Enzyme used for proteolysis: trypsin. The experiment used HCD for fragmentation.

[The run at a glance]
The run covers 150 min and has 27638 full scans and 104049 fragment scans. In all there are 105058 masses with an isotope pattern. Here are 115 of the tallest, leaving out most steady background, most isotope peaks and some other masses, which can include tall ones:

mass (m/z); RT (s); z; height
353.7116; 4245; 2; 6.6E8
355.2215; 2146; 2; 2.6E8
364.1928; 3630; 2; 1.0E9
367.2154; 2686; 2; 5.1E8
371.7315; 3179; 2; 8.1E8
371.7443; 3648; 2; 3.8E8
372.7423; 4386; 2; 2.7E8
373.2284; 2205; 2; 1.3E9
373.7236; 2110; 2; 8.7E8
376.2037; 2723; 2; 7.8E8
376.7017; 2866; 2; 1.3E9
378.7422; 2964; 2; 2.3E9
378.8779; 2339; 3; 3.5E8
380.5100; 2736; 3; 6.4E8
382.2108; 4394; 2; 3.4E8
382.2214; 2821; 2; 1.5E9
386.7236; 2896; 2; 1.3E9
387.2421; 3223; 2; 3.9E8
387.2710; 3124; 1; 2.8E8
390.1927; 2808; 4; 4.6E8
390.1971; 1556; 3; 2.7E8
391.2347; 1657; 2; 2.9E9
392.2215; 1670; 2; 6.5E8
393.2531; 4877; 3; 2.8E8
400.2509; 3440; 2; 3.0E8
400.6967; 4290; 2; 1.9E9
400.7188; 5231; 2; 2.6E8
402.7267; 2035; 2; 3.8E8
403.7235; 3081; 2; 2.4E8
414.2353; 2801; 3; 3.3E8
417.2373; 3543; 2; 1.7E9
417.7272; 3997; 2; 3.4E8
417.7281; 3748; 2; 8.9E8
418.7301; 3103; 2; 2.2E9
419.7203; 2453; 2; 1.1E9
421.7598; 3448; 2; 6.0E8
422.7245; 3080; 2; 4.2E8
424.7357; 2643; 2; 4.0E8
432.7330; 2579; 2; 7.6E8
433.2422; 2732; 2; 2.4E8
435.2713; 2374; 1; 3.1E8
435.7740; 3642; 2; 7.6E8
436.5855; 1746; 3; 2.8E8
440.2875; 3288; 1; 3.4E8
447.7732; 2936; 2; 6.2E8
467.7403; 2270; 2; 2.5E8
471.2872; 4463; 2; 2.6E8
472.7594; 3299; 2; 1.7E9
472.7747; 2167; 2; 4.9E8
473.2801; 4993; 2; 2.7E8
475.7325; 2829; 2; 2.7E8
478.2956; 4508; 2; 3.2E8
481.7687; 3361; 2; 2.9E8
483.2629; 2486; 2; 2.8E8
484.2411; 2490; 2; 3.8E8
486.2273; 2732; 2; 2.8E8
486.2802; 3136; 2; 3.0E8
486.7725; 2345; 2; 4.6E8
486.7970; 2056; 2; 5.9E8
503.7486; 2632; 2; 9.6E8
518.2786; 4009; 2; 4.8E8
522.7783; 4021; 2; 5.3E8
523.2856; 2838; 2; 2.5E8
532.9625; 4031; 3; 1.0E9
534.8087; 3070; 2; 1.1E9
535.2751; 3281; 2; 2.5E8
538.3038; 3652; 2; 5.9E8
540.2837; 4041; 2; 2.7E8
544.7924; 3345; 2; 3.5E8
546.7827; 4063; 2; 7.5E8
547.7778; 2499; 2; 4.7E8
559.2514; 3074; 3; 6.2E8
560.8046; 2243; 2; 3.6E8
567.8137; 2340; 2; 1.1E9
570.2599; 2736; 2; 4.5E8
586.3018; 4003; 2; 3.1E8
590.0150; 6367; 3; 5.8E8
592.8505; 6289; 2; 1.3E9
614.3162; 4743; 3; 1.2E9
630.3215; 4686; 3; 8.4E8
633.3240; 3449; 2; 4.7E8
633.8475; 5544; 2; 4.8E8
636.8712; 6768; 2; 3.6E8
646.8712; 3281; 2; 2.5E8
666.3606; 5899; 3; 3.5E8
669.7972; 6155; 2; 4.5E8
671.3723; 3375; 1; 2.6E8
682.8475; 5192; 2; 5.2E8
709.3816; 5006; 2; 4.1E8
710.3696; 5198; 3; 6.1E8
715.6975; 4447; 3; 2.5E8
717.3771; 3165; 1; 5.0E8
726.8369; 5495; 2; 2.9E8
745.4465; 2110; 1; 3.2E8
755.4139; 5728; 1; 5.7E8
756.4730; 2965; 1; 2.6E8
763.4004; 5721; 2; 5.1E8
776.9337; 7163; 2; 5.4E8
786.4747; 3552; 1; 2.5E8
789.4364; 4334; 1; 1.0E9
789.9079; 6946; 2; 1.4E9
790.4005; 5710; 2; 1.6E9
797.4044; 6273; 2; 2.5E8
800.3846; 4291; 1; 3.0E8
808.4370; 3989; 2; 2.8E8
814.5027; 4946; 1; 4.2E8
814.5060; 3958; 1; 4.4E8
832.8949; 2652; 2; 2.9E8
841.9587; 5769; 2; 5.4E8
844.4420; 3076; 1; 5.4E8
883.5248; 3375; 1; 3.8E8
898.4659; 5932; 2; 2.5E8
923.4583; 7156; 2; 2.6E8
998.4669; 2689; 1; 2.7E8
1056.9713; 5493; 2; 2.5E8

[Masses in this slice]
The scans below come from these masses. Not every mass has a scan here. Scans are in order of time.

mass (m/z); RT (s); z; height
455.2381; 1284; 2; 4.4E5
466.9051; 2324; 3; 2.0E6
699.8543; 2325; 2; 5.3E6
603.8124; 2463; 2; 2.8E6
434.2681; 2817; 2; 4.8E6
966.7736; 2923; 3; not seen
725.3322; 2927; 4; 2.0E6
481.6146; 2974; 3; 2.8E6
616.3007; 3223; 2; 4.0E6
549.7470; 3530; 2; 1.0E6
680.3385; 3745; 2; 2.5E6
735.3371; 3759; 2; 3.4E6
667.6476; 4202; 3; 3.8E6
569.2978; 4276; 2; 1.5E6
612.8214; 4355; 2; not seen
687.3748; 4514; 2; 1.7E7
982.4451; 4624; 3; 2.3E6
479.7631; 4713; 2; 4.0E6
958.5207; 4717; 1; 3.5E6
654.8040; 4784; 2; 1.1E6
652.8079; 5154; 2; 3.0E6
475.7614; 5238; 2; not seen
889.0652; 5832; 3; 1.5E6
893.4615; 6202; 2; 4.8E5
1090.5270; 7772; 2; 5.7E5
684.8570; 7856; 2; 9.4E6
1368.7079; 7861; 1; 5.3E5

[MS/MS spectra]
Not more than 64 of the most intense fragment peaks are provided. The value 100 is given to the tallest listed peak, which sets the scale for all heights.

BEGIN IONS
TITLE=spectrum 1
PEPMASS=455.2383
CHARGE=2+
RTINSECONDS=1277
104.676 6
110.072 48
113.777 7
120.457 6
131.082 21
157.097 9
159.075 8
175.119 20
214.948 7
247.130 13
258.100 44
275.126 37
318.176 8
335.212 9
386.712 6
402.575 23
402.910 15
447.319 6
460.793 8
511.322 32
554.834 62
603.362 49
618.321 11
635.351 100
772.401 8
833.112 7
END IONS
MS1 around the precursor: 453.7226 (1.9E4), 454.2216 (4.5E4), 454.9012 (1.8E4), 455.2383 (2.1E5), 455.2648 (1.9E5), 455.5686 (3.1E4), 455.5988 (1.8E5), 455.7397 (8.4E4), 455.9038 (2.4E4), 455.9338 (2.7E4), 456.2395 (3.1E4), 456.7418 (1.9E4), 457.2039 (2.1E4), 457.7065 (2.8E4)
Putative peptide: HHPLYSR
Probability correct: 80%
Lower-ranked matches: other, 20%
Ion assignments: {"110.072": "imm. H", "175.119": "y1", "247.130": "a2", "275.126": "b2", "318.176": "y5^2", "386.712": "y6^2", "618.321": "y5-17", "635.351": "y5", "772.401": "y6"}

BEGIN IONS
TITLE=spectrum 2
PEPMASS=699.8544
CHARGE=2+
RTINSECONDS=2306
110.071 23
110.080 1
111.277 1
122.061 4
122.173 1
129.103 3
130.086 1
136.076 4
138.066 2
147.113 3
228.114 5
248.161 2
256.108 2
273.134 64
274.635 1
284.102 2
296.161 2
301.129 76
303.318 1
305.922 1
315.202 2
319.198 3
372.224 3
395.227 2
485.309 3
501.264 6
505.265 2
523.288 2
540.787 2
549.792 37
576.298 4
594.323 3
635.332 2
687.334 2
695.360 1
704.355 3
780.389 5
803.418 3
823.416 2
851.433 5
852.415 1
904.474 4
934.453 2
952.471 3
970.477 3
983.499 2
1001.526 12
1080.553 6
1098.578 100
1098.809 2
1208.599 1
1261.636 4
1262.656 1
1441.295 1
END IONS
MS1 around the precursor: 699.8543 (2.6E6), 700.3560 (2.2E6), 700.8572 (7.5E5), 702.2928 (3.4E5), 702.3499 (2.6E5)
Putative peptide: HYPPTVQAGEATK
Probability correct: 99%
Lower-ranked matches: -
Ion assignments: {"110.071": "imm. H", "129.103": "y1-18", "130.086": "y1-17", "136.076": "imm. Y", "147.113": "y1", "248.161": "y2", "273.134": "a2", "296.161": "internal-PPT", "301.129": "b2", "319.198": "y3", "395.227": "internal-PPTV", "501.264": "y10^2", "505.265": "y5", "523.288": "internal-PPTVQ", "540.787": "y11-18^2", "549.792": "y11^2", "576.298": "y6", "594.323": "internal-PPTVQA", "687.334": "y7-17", "695.360": "b6", "704.355": "y7", "803.418": "y8", "823.416": "b7", "904.474": "y9", "934.453": "b9-17", "1001.526": "y10", "1080.553": "y11-18", "1098.578": "y11", "1261.636": "y12"}

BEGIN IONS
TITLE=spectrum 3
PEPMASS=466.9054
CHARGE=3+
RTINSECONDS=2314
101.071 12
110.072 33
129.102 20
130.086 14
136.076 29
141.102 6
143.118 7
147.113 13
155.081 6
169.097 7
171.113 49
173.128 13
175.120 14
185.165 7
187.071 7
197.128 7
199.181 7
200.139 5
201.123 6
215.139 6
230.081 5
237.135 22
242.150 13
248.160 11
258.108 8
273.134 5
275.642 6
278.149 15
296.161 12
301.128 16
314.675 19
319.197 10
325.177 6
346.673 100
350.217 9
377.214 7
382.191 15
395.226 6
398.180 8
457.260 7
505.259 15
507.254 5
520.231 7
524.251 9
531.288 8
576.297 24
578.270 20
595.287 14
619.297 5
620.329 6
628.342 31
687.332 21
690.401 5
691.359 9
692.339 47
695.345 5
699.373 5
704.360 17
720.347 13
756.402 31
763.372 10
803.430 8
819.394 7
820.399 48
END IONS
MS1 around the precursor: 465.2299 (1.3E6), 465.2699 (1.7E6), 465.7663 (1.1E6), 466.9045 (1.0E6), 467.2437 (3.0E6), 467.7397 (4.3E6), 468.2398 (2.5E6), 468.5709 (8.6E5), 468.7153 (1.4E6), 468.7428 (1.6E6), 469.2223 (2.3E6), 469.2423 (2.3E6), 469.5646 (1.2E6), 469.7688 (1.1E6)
The same neutral mass as scan 2, in a different charge state and at about the same time. The peaks in common include that scan's b6, y1, y2, y3, y5, y6, y7 and y8.
Putative peptide: HYPPTVQAGEATK
Probability correct: 99%
Lower-ranked matches: -
Ion assignments: {"101.071": "imm. Q", "110.072": "imm. H", "129.102": "y1-18", "130.086": "y1-17", "136.076": "imm. Y", "147.113": "y1", "248.160": "y2", "258.108": "internal-AGE", "273.134": "a2", "278.149": "internal-PPT-18", "296.161": "internal-PPT", "301.128": "b2", "319.197": "y3", "395.226": "internal-PPTV", "398.180": "b3", "505.259": "y5", "576.297": "y6", "578.270": "b5-18", "687.332": "y7-17", "695.345": "b6", "704.360": "y7", "803.430": "y8"}

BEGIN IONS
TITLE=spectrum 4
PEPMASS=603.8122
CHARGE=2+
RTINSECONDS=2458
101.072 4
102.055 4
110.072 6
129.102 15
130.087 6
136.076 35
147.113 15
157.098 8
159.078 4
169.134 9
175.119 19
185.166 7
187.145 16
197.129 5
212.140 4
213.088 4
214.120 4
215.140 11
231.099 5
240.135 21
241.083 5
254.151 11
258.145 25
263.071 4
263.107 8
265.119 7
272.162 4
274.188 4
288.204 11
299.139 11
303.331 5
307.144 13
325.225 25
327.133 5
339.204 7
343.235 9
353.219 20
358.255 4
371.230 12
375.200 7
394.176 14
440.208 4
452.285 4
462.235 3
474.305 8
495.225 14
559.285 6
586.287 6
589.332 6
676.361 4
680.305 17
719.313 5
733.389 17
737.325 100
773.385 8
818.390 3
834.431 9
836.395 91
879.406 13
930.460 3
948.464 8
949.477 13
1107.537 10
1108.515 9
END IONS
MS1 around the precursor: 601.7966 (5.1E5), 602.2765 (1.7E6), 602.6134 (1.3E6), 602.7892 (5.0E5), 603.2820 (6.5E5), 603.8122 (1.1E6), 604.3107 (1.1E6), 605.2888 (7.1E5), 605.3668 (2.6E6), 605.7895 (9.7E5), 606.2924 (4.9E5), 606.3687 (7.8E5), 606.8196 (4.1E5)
Putative peptide: VGTIVGGQTSC[+57.0215]K
Probability correct: 99%
Lower-ranked matches: -
Ion assignments: {"101.072": "imm. Q", "129.102": "a2", "130.087": "y1-17", "147.113": "y1", "157.098": "b2", "159.078": "internal-GT", "187.145": "internal-TI-28", "197.129": "internal-TI-18", "214.120": "internal-VGG", "215.140": "internal-TI", "240.135": "b3-18", "254.151": "internal-GTI-18", "258.145": "b3", "272.162": "internal-GTI", "307.144": "y2", "343.235": "a4", "353.219": "b4-18", "371.230": "b4", "394.176": "y3", "452.285": "b5-18", "495.225": "y4", "680.305": "y6", "719.313": "y7-18", "737.325": "y7", "818.390": "y8-18", "836.395": "y8", "949.477": "y9"}

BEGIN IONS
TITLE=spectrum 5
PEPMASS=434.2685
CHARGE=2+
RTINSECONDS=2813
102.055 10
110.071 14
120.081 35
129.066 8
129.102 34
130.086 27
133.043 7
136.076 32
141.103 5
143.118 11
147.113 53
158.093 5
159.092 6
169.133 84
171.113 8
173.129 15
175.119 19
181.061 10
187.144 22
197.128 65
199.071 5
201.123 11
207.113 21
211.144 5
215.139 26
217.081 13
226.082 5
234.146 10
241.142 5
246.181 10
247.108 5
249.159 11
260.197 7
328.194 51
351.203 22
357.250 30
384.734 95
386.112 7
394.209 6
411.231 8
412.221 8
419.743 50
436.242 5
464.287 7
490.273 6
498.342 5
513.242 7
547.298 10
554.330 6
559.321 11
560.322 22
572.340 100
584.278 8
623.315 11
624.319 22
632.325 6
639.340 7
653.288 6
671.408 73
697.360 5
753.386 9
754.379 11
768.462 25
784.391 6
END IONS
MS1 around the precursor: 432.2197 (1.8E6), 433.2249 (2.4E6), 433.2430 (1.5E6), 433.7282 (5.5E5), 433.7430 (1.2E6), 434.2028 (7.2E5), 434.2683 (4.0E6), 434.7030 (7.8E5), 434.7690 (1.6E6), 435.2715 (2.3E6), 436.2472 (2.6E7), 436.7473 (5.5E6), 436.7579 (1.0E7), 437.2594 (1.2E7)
Putative peptide: VPVGGTPIK
Probability correct: 99%
Lower-ranked matches: -
Ion assignments: {"129.102": "y1-18", "130.086": "y1-17", "147.113": "y1", "169.133": "a2", "197.128": "b2", "211.144": "internal-PI", "249.159": "y5-18^2", "260.197": "y2", "357.250": "y3", "384.734": "y8^2", "412.221": "internal-PVGGT", "554.330": "y6-18", "572.340": "y6", "671.408": "y7", "768.462": "y8"}

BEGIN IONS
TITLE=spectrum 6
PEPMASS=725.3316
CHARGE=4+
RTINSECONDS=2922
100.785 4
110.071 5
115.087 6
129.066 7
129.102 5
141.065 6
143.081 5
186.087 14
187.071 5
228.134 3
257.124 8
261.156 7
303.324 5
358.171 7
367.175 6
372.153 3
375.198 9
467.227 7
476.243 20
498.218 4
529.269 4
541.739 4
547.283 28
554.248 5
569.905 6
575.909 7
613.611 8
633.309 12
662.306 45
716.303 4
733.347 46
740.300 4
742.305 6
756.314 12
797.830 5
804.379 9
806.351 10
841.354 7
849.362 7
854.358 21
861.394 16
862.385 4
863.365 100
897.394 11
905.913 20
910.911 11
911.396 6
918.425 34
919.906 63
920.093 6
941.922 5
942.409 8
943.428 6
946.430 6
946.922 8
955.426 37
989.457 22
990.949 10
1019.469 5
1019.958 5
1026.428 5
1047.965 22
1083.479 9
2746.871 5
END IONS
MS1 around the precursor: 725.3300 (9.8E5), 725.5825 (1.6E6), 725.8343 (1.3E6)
Putative peptide: LESHSSDVSASASDHTNIAAGGAADATNNK
Probability correct: 99%
Lower-ranked matches: -
Ion assignments: {"110.071": "imm. H", "115.087": "internal-AA-28", "129.066": "internal-AG", "129.102": "y1-18", "143.081": "internal-AA", "186.087": "internal-AGG", "187.071": "internal-AD", "228.134": "internal-NI", "257.124": "internal-AAGG", "261.156": "y2", "358.171": "y3-17", "367.175": "y7^2", "375.198": "y3", "467.227": "b4", "476.243": "y4", "498.218": "b10-18^2", "529.269": "y5-18", "541.739": "b11-18^2", "547.283": "y5", "554.248": "b5", "575.909": "b17^3", "613.611": "b18^3", "662.306": "y6", "733.347": "y7", "756.314": "b7", "804.379": "y8", "806.351": "b16^2", "854.358": "b17-18^2", "861.394": "y9", "863.365": "b17^2", "910.911": "b18-18^2", "911.396": "b18-17^2", "918.425": "y10", "919.906": "b18^2", "942.409": "b9", "943.428": "y20^2", "946.430": "b19-18^2", "946.922": "b19-17^2", "955.426": "b19^2", "989.457": "y11", "990.949": "b20^2", "1019.469": "b21^2", "1047.965": "b22^2", "1083.479": "b23^2"}

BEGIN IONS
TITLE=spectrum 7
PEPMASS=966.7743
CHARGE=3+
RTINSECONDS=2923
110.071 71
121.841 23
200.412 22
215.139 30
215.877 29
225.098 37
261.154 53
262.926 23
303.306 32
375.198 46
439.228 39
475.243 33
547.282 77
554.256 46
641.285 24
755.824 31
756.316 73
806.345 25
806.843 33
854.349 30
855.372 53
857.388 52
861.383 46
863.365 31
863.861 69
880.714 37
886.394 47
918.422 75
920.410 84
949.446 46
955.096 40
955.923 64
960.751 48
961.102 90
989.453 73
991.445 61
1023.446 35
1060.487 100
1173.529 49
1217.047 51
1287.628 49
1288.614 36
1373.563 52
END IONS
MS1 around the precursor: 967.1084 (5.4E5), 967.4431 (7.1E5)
The same neutral mass as scan 6, at another charge and at about the same time. The peaks in common include that scan's b7, b16^2, b17^2, y2, y3, y5, y10 and y11.
Putative peptide: LESHSSDVSASASDHTNIAAGGAADATNNK
Probability correct: 90%
Lower-ranked matches: -
Ion assignments: {"110.071": "imm. H", "215.139": "a2", "225.098": "internal-SH", "261.154": "y2", "375.198": "y3", "547.282": "y5", "554.256": "b5", "641.285": "b6", "755.824": "b15^2", "756.316": "b7", "806.345": "b16^2", "806.843": "b16^2 M+1", "854.349": "b17-18^2", "855.372": "b8", "863.365": "b17^2", "918.422": "y10", "960.751": "parent-18^3", "961.102": "parent-17^3", "989.453": "y11", "1060.487": "y12", "1287.628": "y14", "1373.563": "b14"}

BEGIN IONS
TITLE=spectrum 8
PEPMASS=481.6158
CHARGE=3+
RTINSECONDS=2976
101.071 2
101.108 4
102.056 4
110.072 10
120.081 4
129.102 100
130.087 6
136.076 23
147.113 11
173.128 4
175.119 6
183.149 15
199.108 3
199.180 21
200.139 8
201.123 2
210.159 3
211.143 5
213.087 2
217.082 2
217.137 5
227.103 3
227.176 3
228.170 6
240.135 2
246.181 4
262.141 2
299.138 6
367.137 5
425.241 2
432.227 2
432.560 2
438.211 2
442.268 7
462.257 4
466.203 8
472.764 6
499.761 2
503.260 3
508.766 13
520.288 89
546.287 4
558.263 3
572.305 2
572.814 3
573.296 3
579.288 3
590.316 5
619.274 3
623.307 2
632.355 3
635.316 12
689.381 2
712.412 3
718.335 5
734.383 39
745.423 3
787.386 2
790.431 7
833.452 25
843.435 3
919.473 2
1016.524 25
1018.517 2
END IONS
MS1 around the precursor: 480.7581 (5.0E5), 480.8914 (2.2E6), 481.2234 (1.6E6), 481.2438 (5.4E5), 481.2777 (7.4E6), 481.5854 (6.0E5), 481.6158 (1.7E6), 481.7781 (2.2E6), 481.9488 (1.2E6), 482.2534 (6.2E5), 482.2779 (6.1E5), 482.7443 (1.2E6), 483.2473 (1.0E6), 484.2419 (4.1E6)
Putative peptide: LIAKPETVQSEVK via the M+1 peak
Probability correct: 99%
Lower-ranked matches: -
Ion assignments: {"101.071": "imm. Q", "101.108": "imm. K", "102.056": "imm. E", "129.102": "y1-18", "130.087": "y1-17", "147.113": "y1", "199.180": "a2", "227.176": "b2", "228.170": "y2-18", "246.181": "y2", "462.257": "y4", "499.761": "y9-18^2", "508.766": "y9^2", "572.305": "y5-18", "572.814": "y10^2", "590.316": "y5", "689.381": "y6", "790.431": "y7", "919.473": "y8", "1016.524": "y9"}

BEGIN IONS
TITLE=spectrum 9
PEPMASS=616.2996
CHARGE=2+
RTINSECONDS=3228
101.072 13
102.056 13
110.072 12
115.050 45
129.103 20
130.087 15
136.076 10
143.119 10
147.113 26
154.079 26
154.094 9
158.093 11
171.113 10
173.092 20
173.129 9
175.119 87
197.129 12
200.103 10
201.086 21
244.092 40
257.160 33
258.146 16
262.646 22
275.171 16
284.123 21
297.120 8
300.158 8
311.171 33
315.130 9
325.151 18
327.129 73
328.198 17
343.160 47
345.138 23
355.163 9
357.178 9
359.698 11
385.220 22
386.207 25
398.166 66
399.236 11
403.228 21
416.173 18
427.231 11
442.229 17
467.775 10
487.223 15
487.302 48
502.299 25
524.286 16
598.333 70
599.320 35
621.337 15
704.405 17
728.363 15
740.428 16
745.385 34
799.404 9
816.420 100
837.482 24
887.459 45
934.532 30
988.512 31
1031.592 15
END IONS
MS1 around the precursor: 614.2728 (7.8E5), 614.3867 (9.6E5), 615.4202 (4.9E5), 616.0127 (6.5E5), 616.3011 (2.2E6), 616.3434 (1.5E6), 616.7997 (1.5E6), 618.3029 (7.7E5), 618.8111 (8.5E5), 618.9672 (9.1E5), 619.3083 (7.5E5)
Putative peptide: [+43.0058]-AETAAQDVQQK
Probability correct: 90%
Lower-ranked matches: -
Ion assignments: {"101.072": "imm. Q", "102.056": "imm. E", "115.050": "b1", "129.103": "y1-18", "130.087": "y1-17", "147.113": "y1", "173.092": "internal-TA", "200.103": "internal-AQ", "244.092": "b2", "257.160": "y2-18", "258.146": "y2-17", "275.171": "y2", "300.158": "y5-18^2", "315.130": "internal-AQD", "327.129": "b3-18", "343.160": "internal-QDV", "345.138": "b3", "385.220": "y3-18", "386.207": "y3-17", "398.166": "b4-18", "403.228": "y3", "416.173": "b4", "487.223": "b5", "502.299": "y4", "599.320": "y5-18", "728.363": "y6-17", "745.385": "y6", "799.404": "y7-17", "816.420": "y7", "887.459": "y8", "988.512": "y9"}

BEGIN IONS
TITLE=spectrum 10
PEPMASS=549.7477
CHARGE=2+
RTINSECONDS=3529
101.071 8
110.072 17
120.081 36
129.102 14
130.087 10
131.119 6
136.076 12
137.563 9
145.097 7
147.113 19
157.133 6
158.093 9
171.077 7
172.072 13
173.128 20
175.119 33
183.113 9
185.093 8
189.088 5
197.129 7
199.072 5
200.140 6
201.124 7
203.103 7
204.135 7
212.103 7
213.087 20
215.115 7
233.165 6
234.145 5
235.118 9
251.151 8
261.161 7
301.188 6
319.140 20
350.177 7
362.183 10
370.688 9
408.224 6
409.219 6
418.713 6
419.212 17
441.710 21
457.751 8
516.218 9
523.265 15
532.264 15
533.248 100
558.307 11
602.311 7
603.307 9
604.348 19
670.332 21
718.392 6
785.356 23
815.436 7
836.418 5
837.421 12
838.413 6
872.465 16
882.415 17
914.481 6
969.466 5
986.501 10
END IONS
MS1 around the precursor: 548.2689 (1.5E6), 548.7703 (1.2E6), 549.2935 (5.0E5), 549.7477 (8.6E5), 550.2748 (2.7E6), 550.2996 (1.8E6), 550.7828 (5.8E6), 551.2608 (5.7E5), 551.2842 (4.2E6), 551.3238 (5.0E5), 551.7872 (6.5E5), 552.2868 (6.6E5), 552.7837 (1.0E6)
Putative peptide: ESPDFNAYR
Probability correct: 95%
Lower-ranked matches: -
Ion assignments: {"120.081": "imm. F", "136.076": "imm. Y", "158.093": "y1-17", "175.119": "y1", "189.088": "a2", "199.072": "b2-18", "409.219": "y3", "441.710": "y7^2", "523.265": "y4", "670.332": "y5", "785.356": "y6", "882.415": "y7"}

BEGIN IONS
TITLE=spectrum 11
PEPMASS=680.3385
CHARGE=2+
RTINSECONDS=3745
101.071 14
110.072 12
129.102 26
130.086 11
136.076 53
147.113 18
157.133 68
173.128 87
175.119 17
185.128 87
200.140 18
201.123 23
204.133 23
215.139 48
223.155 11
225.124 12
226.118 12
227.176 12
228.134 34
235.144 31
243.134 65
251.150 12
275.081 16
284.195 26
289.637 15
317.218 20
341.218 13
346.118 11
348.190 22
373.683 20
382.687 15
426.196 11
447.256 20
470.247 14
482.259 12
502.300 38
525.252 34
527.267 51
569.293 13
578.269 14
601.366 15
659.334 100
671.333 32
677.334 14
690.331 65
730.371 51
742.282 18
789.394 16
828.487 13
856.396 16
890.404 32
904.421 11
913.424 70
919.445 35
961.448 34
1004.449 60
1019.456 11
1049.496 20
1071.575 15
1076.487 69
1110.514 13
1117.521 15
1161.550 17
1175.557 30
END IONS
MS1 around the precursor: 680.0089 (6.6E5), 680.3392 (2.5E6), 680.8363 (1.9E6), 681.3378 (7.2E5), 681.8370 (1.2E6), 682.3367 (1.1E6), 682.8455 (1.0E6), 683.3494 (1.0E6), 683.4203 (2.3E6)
Putative peptide: ELINC[+57.0215]APDVNSK
Probability correct: 90%
Lower-ranked matches: -
Ion assignments: {"129.102": "y1-18", "130.086": "y1-17", "147.113": "y1", "215.139": "a2", "225.124": "b2-18", "243.134": "b2", "341.218": "internal-LIN", "346.118": "internal-NC[+57.0215]A", "348.190": "y3", "426.196": "internal-PDVN", "447.256": "y4", "659.334": "y6", "671.333": "parent-18^2", "730.371": "y7", "890.404": "y8", "1004.449": "y9", "1117.521": "y10"}

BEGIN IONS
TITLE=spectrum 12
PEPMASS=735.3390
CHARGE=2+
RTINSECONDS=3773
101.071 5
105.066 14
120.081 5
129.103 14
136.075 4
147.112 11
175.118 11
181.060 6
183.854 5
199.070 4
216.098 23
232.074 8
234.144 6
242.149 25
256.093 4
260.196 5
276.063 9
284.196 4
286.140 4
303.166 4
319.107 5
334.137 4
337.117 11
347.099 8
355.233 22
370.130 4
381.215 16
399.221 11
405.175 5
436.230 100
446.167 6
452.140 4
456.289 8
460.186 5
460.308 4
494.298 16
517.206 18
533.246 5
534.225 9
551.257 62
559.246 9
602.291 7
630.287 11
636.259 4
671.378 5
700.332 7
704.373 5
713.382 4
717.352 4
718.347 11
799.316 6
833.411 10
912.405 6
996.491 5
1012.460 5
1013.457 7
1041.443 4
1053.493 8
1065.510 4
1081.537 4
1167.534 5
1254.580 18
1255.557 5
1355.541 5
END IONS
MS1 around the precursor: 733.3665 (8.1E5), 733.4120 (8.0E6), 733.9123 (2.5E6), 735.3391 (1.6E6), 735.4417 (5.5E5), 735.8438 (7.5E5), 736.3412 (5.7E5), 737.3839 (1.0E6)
Putative peptide: SQSNGYEEDSILK
Probability correct: 99%
Lower-ranked matches: -
Ion assignments: {"101.071": "imm. Q", "129.103": "y1-18", "136.075": "imm. Y", "147.112": "y1", "199.070": "b2-17", "216.098": "b2", "260.196": "y2", "460.308": "y4", "704.373": "y6", "833.411": "y7", "996.491": "y8", "1053.493": "y9", "1167.534": "y10", "1254.580": "y11"}

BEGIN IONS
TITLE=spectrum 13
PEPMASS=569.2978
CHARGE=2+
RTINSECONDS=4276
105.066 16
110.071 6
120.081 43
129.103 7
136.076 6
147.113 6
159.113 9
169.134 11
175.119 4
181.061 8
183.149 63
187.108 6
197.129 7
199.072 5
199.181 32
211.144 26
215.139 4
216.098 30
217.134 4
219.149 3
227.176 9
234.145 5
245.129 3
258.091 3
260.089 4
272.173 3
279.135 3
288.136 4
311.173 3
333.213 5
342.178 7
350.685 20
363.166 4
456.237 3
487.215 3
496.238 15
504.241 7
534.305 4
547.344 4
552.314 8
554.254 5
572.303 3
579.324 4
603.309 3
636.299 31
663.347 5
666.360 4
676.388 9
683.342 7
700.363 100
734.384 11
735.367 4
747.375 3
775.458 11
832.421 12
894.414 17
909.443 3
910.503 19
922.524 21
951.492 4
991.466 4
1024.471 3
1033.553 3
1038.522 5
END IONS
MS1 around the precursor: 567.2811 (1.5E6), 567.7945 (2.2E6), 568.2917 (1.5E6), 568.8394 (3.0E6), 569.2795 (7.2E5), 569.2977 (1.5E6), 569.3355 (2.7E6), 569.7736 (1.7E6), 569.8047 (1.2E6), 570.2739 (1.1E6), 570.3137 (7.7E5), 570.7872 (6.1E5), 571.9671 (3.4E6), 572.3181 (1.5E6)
Putative peptide: VSGDLNPIHVS
Probability correct: 85%
Lower-ranked matches: other, 15%
Ion assignments: {"110.071": "imm. H", "159.113": "a2", "187.108": "b2", "342.178": "y3", "534.305": "y5-18", "552.314": "y5", "666.360": "y6", "683.342": "b7", "951.492": "y9", "1038.522": "y10"}

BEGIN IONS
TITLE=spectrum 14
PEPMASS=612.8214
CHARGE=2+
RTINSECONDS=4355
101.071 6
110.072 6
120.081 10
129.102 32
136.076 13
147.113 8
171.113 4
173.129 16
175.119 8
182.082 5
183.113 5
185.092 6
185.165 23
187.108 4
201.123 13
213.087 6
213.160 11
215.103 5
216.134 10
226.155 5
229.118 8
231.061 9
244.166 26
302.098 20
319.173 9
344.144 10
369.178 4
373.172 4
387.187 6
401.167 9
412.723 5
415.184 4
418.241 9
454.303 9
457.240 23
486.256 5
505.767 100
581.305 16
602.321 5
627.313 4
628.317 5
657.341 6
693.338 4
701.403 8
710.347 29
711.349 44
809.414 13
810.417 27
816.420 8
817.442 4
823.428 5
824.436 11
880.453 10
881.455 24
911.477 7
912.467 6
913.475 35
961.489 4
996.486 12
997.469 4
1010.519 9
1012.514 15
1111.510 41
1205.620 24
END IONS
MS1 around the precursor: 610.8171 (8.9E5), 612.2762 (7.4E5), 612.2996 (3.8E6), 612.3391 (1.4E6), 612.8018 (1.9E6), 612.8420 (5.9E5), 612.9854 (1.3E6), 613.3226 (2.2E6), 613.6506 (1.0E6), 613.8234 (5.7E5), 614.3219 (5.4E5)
Putative peptide: VDPPDVEQLGR
Probability correct: 90%
Lower-ranked matches: -
Ion assignments: {"101.071": "imm. Q", "175.119": "y1", "187.108": "a2", "215.103": "b2", "344.144": "internal-DVE", "457.240": "y8^2", "505.767": "y9^2", "602.321": "y5", "816.420": "y7", "913.475": "y8", "1010.519": "y9"}

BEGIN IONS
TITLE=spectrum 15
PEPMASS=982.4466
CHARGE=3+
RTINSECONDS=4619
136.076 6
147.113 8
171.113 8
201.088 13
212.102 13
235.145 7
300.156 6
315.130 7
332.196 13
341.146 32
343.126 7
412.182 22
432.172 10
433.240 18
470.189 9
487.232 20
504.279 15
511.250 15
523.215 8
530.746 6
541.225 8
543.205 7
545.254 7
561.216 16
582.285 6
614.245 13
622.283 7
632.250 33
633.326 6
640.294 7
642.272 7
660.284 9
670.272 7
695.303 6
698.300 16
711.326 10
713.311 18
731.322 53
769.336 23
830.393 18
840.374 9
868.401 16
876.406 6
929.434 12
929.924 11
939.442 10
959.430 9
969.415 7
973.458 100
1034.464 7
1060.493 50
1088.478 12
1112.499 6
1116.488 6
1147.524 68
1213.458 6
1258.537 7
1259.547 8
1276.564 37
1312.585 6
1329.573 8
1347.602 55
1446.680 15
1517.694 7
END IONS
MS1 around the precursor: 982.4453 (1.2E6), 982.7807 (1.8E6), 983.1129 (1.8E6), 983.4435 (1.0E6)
Putative peptide: ADSSAEAVVEEPNEAVAESSPNEEATGQK
Probability correct: 99%
Lower-ranked matches: -
Ion assignments: {"147.113": "y1", "171.113": "internal-AV", "201.088": "internal-AE", "212.102": "internal-PN", "300.156": "internal-EAV", "315.130": "internal-NEA", "332.196": "y3", "341.146": "internal-EPN", "343.126": "b4-18", "412.182": "internal-PNEA", "432.172": "b5", "433.240": "y4", "470.189": "internal-EEPN", "487.232": "y9^2", "504.279": "y5", "511.250": "internal-PNEAV", "530.746": "y10^2", "541.225": "internal-PNEEA", "543.205": "b6-18", "561.216": "b6", "582.285": "internal-PNEAVA", "614.245": "b7-18", "632.250": "b7", "633.326": "y6", "642.272": "internal-PNEEAT", "713.311": "b8-18", "731.322": "b8", "830.393": "b9", "876.406": "y8", "929.434": "y18^2", "959.430": "b10", "973.458": "y9", "1060.493": "y10", "1088.478": "b11", "1147.524": "y11", "1258.537": "y12-18", "1259.547": "y12-17", "1276.564": "y12", "1347.602": "y13", "1446.680": "y14", "1517.694": "y15"}

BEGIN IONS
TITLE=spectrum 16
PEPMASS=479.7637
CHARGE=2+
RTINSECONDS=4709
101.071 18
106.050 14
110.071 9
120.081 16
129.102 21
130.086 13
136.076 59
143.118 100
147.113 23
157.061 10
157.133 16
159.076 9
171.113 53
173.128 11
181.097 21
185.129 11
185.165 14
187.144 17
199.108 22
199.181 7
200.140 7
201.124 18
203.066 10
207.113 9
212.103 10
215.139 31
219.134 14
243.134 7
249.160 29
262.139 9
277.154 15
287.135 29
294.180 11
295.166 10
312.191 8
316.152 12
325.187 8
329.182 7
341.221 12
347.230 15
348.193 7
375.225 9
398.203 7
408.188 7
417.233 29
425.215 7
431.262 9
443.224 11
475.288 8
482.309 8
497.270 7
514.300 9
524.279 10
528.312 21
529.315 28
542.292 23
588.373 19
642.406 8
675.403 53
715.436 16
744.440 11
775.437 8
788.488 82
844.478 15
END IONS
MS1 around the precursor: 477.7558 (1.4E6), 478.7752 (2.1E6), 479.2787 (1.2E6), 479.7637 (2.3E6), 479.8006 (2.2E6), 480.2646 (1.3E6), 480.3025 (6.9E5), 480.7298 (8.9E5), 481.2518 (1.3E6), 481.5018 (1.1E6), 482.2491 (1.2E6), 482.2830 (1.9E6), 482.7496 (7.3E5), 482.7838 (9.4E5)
Putative peptide: TGQVGVPTIS
Probability correct: 90%
Lower-ranked matches: -
Ion assignments: {"101.071": "imm. Q", "106.050": "y1", "159.076": "b2", "201.124": "y2-18", "219.134": "y2", "287.135": "b3", "417.233": "y4", "425.215": "b5-18", "443.224": "b5", "514.300": "a6", "524.279": "b6-18", "542.292": "b6"}

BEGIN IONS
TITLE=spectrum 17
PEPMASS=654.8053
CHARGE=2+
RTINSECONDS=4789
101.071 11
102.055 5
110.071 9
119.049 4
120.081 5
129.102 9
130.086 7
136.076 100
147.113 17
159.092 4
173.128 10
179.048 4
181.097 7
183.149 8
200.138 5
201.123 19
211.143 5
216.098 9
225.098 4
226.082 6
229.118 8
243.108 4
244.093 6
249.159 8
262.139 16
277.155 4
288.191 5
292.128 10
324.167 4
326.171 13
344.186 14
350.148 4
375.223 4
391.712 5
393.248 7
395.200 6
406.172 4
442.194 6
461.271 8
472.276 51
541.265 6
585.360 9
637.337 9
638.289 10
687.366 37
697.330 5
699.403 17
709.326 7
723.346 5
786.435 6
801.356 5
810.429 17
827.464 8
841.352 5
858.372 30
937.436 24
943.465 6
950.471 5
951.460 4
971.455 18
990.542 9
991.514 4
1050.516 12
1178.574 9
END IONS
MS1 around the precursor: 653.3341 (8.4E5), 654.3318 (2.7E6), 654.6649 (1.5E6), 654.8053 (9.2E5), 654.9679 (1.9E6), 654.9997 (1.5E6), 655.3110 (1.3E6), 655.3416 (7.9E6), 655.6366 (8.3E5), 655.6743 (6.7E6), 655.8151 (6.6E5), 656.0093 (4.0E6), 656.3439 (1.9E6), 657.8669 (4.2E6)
Putative peptide: EEVDIDW[+3.9949]TAAR
Probability correct: 35%
Lower-ranked matches: NENDDDLVFVK via the M+1 peak, 10%; other, 55%
Different peptides fit this precursor.
Ion assignments, assuming the first: {"102.055": "a1", "159.092": "imm. W", "723.346": "y6", "951.460": "y8", "1050.516": "y9"}

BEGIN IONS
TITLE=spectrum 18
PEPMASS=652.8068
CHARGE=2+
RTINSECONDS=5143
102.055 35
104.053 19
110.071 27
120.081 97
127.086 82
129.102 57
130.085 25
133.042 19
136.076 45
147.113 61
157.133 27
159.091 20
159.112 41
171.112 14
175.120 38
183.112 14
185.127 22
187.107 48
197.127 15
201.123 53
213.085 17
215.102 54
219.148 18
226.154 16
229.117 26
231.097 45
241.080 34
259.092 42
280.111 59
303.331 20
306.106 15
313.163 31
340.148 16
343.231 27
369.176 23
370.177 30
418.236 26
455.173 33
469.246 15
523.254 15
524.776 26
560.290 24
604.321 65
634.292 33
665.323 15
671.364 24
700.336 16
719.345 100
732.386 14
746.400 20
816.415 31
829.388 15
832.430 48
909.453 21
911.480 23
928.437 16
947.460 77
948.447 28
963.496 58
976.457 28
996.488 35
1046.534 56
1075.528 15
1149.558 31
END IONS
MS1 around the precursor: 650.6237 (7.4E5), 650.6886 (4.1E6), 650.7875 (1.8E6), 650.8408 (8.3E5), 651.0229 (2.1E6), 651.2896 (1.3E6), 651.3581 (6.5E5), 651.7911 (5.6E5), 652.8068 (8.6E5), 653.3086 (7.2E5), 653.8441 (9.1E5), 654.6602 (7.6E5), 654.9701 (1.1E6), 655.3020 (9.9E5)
Putative peptide: EEVDIDWTAAR
Probability correct: 99%
Lower-ranked matches: -
Ion assignments: {"102.055": "a1", "159.091": "imm. W", "175.120": "y1", "231.097": "a2", "241.080": "b2-18", "259.092": "b2", "340.148": "b3-18", "418.236": "y4", "455.173": "b4-18", "604.321": "y5", "719.345": "y6", "832.430": "y7", "947.460": "y8", "1046.534": "y9"}

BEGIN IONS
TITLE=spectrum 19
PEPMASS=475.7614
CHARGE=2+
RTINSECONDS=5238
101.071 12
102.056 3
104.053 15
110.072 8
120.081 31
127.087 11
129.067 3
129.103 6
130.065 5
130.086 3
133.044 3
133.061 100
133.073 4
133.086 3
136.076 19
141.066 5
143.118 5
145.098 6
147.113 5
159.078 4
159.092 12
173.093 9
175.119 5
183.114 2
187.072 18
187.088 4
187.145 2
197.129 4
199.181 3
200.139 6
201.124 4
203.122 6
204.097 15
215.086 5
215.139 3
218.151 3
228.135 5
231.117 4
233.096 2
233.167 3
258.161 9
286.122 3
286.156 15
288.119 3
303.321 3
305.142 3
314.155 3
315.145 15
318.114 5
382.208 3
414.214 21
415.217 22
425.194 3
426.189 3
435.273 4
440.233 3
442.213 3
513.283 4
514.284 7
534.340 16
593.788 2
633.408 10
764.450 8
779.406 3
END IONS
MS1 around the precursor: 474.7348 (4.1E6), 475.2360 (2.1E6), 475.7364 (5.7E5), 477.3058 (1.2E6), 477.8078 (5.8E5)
Putative peptide: GEMVVFLR
Probability correct: 99%
Lower-ranked matches: -
Ion assignments: {"102.056": "imm. E", "104.053": "imm. M", "120.081": "imm. F", "159.078": "a2", "175.119": "y1", "187.072": "b2", "318.114": "b3", "435.273": "y3", "534.340": "y4", "633.408": "y5", "764.450": "y6"}

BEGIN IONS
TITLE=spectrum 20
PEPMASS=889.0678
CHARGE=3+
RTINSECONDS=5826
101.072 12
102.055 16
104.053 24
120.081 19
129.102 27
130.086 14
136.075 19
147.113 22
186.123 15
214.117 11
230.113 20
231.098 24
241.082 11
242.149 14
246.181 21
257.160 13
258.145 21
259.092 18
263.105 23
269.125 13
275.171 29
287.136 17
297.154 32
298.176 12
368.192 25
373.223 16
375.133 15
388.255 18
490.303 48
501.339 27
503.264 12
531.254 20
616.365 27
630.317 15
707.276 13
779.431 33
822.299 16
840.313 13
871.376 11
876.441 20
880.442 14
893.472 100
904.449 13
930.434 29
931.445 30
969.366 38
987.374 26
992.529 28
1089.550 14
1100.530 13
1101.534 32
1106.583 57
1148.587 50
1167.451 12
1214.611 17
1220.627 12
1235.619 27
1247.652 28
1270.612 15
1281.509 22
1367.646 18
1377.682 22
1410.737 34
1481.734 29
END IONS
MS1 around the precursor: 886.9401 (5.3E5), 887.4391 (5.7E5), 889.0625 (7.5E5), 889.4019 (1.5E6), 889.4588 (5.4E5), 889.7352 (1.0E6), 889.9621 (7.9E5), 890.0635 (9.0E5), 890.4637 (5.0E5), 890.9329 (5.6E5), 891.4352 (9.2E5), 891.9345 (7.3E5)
Putative peptide: EENDNTHFPTNMENVNYDLLQK
Probability correct: 99%
Lower-ranked matches: -
Ion assignments: {"101.072": "imm. Q", "102.055": "a1", "104.053": "imm. M", "120.081": "imm. F", "129.102": "y1-18", "130.086": "y1-17", "136.075": "imm. Y", "147.113": "y1", "186.123": "internal-NV-28", "214.117": "internal-NV", "231.098": "a2", "241.082": "b2-18", "242.149": "internal-LQ", "257.160": "y2-18", "258.145": "y2-17", "259.092": "b2", "275.171": "y2", "375.133": "internal-NME", "388.255": "y3", "501.339": "y4", "616.365": "y5", "707.276": "b12-17^2", "779.431": "y6", "822.299": "b7-18", "840.313": "b7", "876.441": "y7-17", "893.472": "y7", "969.366": "b8-18", "987.374": "b8", "992.529": "y8", "1089.550": "y9-17", "1106.583": "y9", "1235.619": "y10", "1281.509": "b11-18"}

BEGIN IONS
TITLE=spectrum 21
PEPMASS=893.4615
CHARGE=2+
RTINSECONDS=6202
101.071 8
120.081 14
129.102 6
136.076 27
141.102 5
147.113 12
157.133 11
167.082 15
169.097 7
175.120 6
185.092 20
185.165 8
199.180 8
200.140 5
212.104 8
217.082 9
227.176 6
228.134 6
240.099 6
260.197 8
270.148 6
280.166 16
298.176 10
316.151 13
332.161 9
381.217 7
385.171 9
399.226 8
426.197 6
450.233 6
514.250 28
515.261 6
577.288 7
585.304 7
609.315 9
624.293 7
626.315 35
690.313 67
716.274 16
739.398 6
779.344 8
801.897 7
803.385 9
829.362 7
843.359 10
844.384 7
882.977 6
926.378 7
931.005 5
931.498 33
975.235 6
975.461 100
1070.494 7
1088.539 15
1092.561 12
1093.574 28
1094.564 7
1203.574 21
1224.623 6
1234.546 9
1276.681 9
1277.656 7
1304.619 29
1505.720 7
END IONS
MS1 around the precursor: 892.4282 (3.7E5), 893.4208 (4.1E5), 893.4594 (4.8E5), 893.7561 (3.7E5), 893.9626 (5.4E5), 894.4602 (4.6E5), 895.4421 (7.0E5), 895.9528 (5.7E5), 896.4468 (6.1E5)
Putative peptide: ALPSITDIPVSDDSDIK
Probability correct: 99%
Lower-ranked matches: -
Ion assignments: {"129.102": "y1-18", "147.113": "y1", "157.133": "a2", "260.197": "y2", "280.166": "internal-LPS-18", "298.176": "internal-LPS", "316.151": "internal-SDI", "399.226": "internal-PSIT", "514.250": "internal-PSITD", "577.288": "y5", "779.344": "y7", "975.461": "y9", "1088.539": "y10", "1203.574": "y11", "1304.619": "y12"}

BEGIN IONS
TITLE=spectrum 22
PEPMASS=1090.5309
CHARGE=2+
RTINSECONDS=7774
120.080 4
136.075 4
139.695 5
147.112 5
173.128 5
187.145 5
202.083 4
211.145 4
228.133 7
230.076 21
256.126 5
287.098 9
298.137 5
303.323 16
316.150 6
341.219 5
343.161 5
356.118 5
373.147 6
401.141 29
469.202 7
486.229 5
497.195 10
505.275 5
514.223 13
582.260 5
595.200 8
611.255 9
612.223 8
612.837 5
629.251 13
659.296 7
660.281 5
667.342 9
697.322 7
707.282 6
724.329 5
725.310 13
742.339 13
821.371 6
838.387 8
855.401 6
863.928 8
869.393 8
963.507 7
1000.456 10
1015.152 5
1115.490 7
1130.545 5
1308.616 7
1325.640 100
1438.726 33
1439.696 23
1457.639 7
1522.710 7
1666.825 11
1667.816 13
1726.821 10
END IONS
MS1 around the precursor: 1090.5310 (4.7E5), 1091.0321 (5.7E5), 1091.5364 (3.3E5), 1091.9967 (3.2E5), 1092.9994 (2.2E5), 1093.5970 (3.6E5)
Putative peptide: NDGNIDILPLDNNLSDFYK
Probability correct: 99%
Lower-ranked matches: -
Ion assignments: {"120.080": "imm. F", "136.075": "imm. Y", "147.112": "y1", "202.083": "a2", "211.145": "internal-LP", "228.133": "internal-NI", "230.076": "b2", "287.098": "b3", "298.137": "internal-LSD-18", "316.150": "internal-LSD", "343.161": "internal-NID", "373.147": "a4", "401.141": "b4", "486.229": "a5", "497.195": "b5-17", "514.223": "b5", "612.223": "b6-17", "629.251": "b6", "659.296": "y5", "667.342": "internal-PLDNNL", "724.329": "b7-18", "725.310": "b7-17", "742.339": "b7", "838.387": "b8-17", "869.393": "y7-17", "1000.456": "y8", "1115.490": "y9", "1308.616": "y11-17", "1325.640": "y11", "1438.726": "y12", "1666.825": "y14", "1667.816": "y14 M+1"}

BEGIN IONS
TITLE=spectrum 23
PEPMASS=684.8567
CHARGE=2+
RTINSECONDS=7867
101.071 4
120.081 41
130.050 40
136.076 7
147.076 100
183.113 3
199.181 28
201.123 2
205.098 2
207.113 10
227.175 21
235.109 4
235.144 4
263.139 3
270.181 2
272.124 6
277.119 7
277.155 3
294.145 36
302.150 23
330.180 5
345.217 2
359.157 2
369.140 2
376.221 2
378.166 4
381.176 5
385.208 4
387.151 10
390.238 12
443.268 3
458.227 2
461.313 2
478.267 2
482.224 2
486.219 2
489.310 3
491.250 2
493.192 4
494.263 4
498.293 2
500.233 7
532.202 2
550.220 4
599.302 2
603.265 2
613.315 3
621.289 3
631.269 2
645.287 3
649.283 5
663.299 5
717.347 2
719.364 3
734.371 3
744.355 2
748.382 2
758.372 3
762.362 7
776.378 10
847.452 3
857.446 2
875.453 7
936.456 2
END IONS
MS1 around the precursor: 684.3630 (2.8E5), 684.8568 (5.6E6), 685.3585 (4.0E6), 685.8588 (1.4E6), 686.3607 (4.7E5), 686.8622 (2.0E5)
Putative peptide: IIYVDDGVLSFQ
Probability correct: 99%
Lower-ranked matches: -
Ion assignments: {"101.071": "imm. Q", "120.081": "imm. F", "130.050": "y1-17", "136.076": "imm. Y", "147.076": "y1", "183.113": "internal-LS-18", "199.181": "a2", "201.123": "internal-LS", "207.113": "internal-SF-28", "227.175": "b2", "235.109": "internal-SF", "235.144": "internal-YV-28", "263.139": "internal-YV", "270.181": "internal-GVL", "272.124": "internal-DGV", "277.119": "y2-17", "277.155": "internal-IY", "294.145": "y2", "376.221": "internal-IYV", "378.166": "internal-YVD", "381.176": "y3", "385.208": "internal-DGVL", "387.151": "internal-VDDG", "390.238": "b3", "461.313": "a4", "489.310": "b4", "491.250": "internal-IYVD", "493.192": "internal-YVDD", "494.263": "y4", "719.364": "b6", "748.382": "a7", "758.372": "b7-18", "776.378": "b7", "847.452": "a8", "857.446": "b8-18", "875.453": "b8"}

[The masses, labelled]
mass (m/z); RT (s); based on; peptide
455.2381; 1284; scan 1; HHPLYSR (uncertain)
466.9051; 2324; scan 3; HYPPTVQAGEATK
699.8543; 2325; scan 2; HYPPTVQAGEATK
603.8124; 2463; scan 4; VGTIVGGQTSC[+57.0215]K
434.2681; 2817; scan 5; VPVGGTPIK
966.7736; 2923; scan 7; LESHSSDVSASASDHTNIAAGGAADATNNK
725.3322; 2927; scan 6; LESHSSDVSASASDHTNIAAGGAADATNNK
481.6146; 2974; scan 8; LIAKPETVQSEVK via the M+1 peak
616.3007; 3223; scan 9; [+43.0058]-AETAAQDVQQK
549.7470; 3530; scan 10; ESPDFNAYR
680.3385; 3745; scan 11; ELINC[+57.0215]APDVNSK
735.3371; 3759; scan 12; SQSNGYEEDSILK
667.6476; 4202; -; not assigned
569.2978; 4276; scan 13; VSGDLNPIHVS
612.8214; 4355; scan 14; VDPPDVEQLGR
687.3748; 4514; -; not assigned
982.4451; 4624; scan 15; ADSSAEAVVEEPNEAVAESSPNEEATGQK
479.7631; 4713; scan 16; TGQVGVPTIS
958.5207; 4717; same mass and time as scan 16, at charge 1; TGQVGVPTIS
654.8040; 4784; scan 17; EEVDIDW[+3.9949]TAAR (only a guess)
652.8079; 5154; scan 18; EEVDIDWTAAR
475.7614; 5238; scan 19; GEMVVFLR
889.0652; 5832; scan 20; EENDNTHFPTNMENVNYDLLQK
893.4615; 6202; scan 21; ALPSITDIPVSDDSDIK
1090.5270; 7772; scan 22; NDGNIDILPLDNNLSDFYK
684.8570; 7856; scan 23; IIYVDDGVLSFQ
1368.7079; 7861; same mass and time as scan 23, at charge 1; IIYVDDGVLSFQ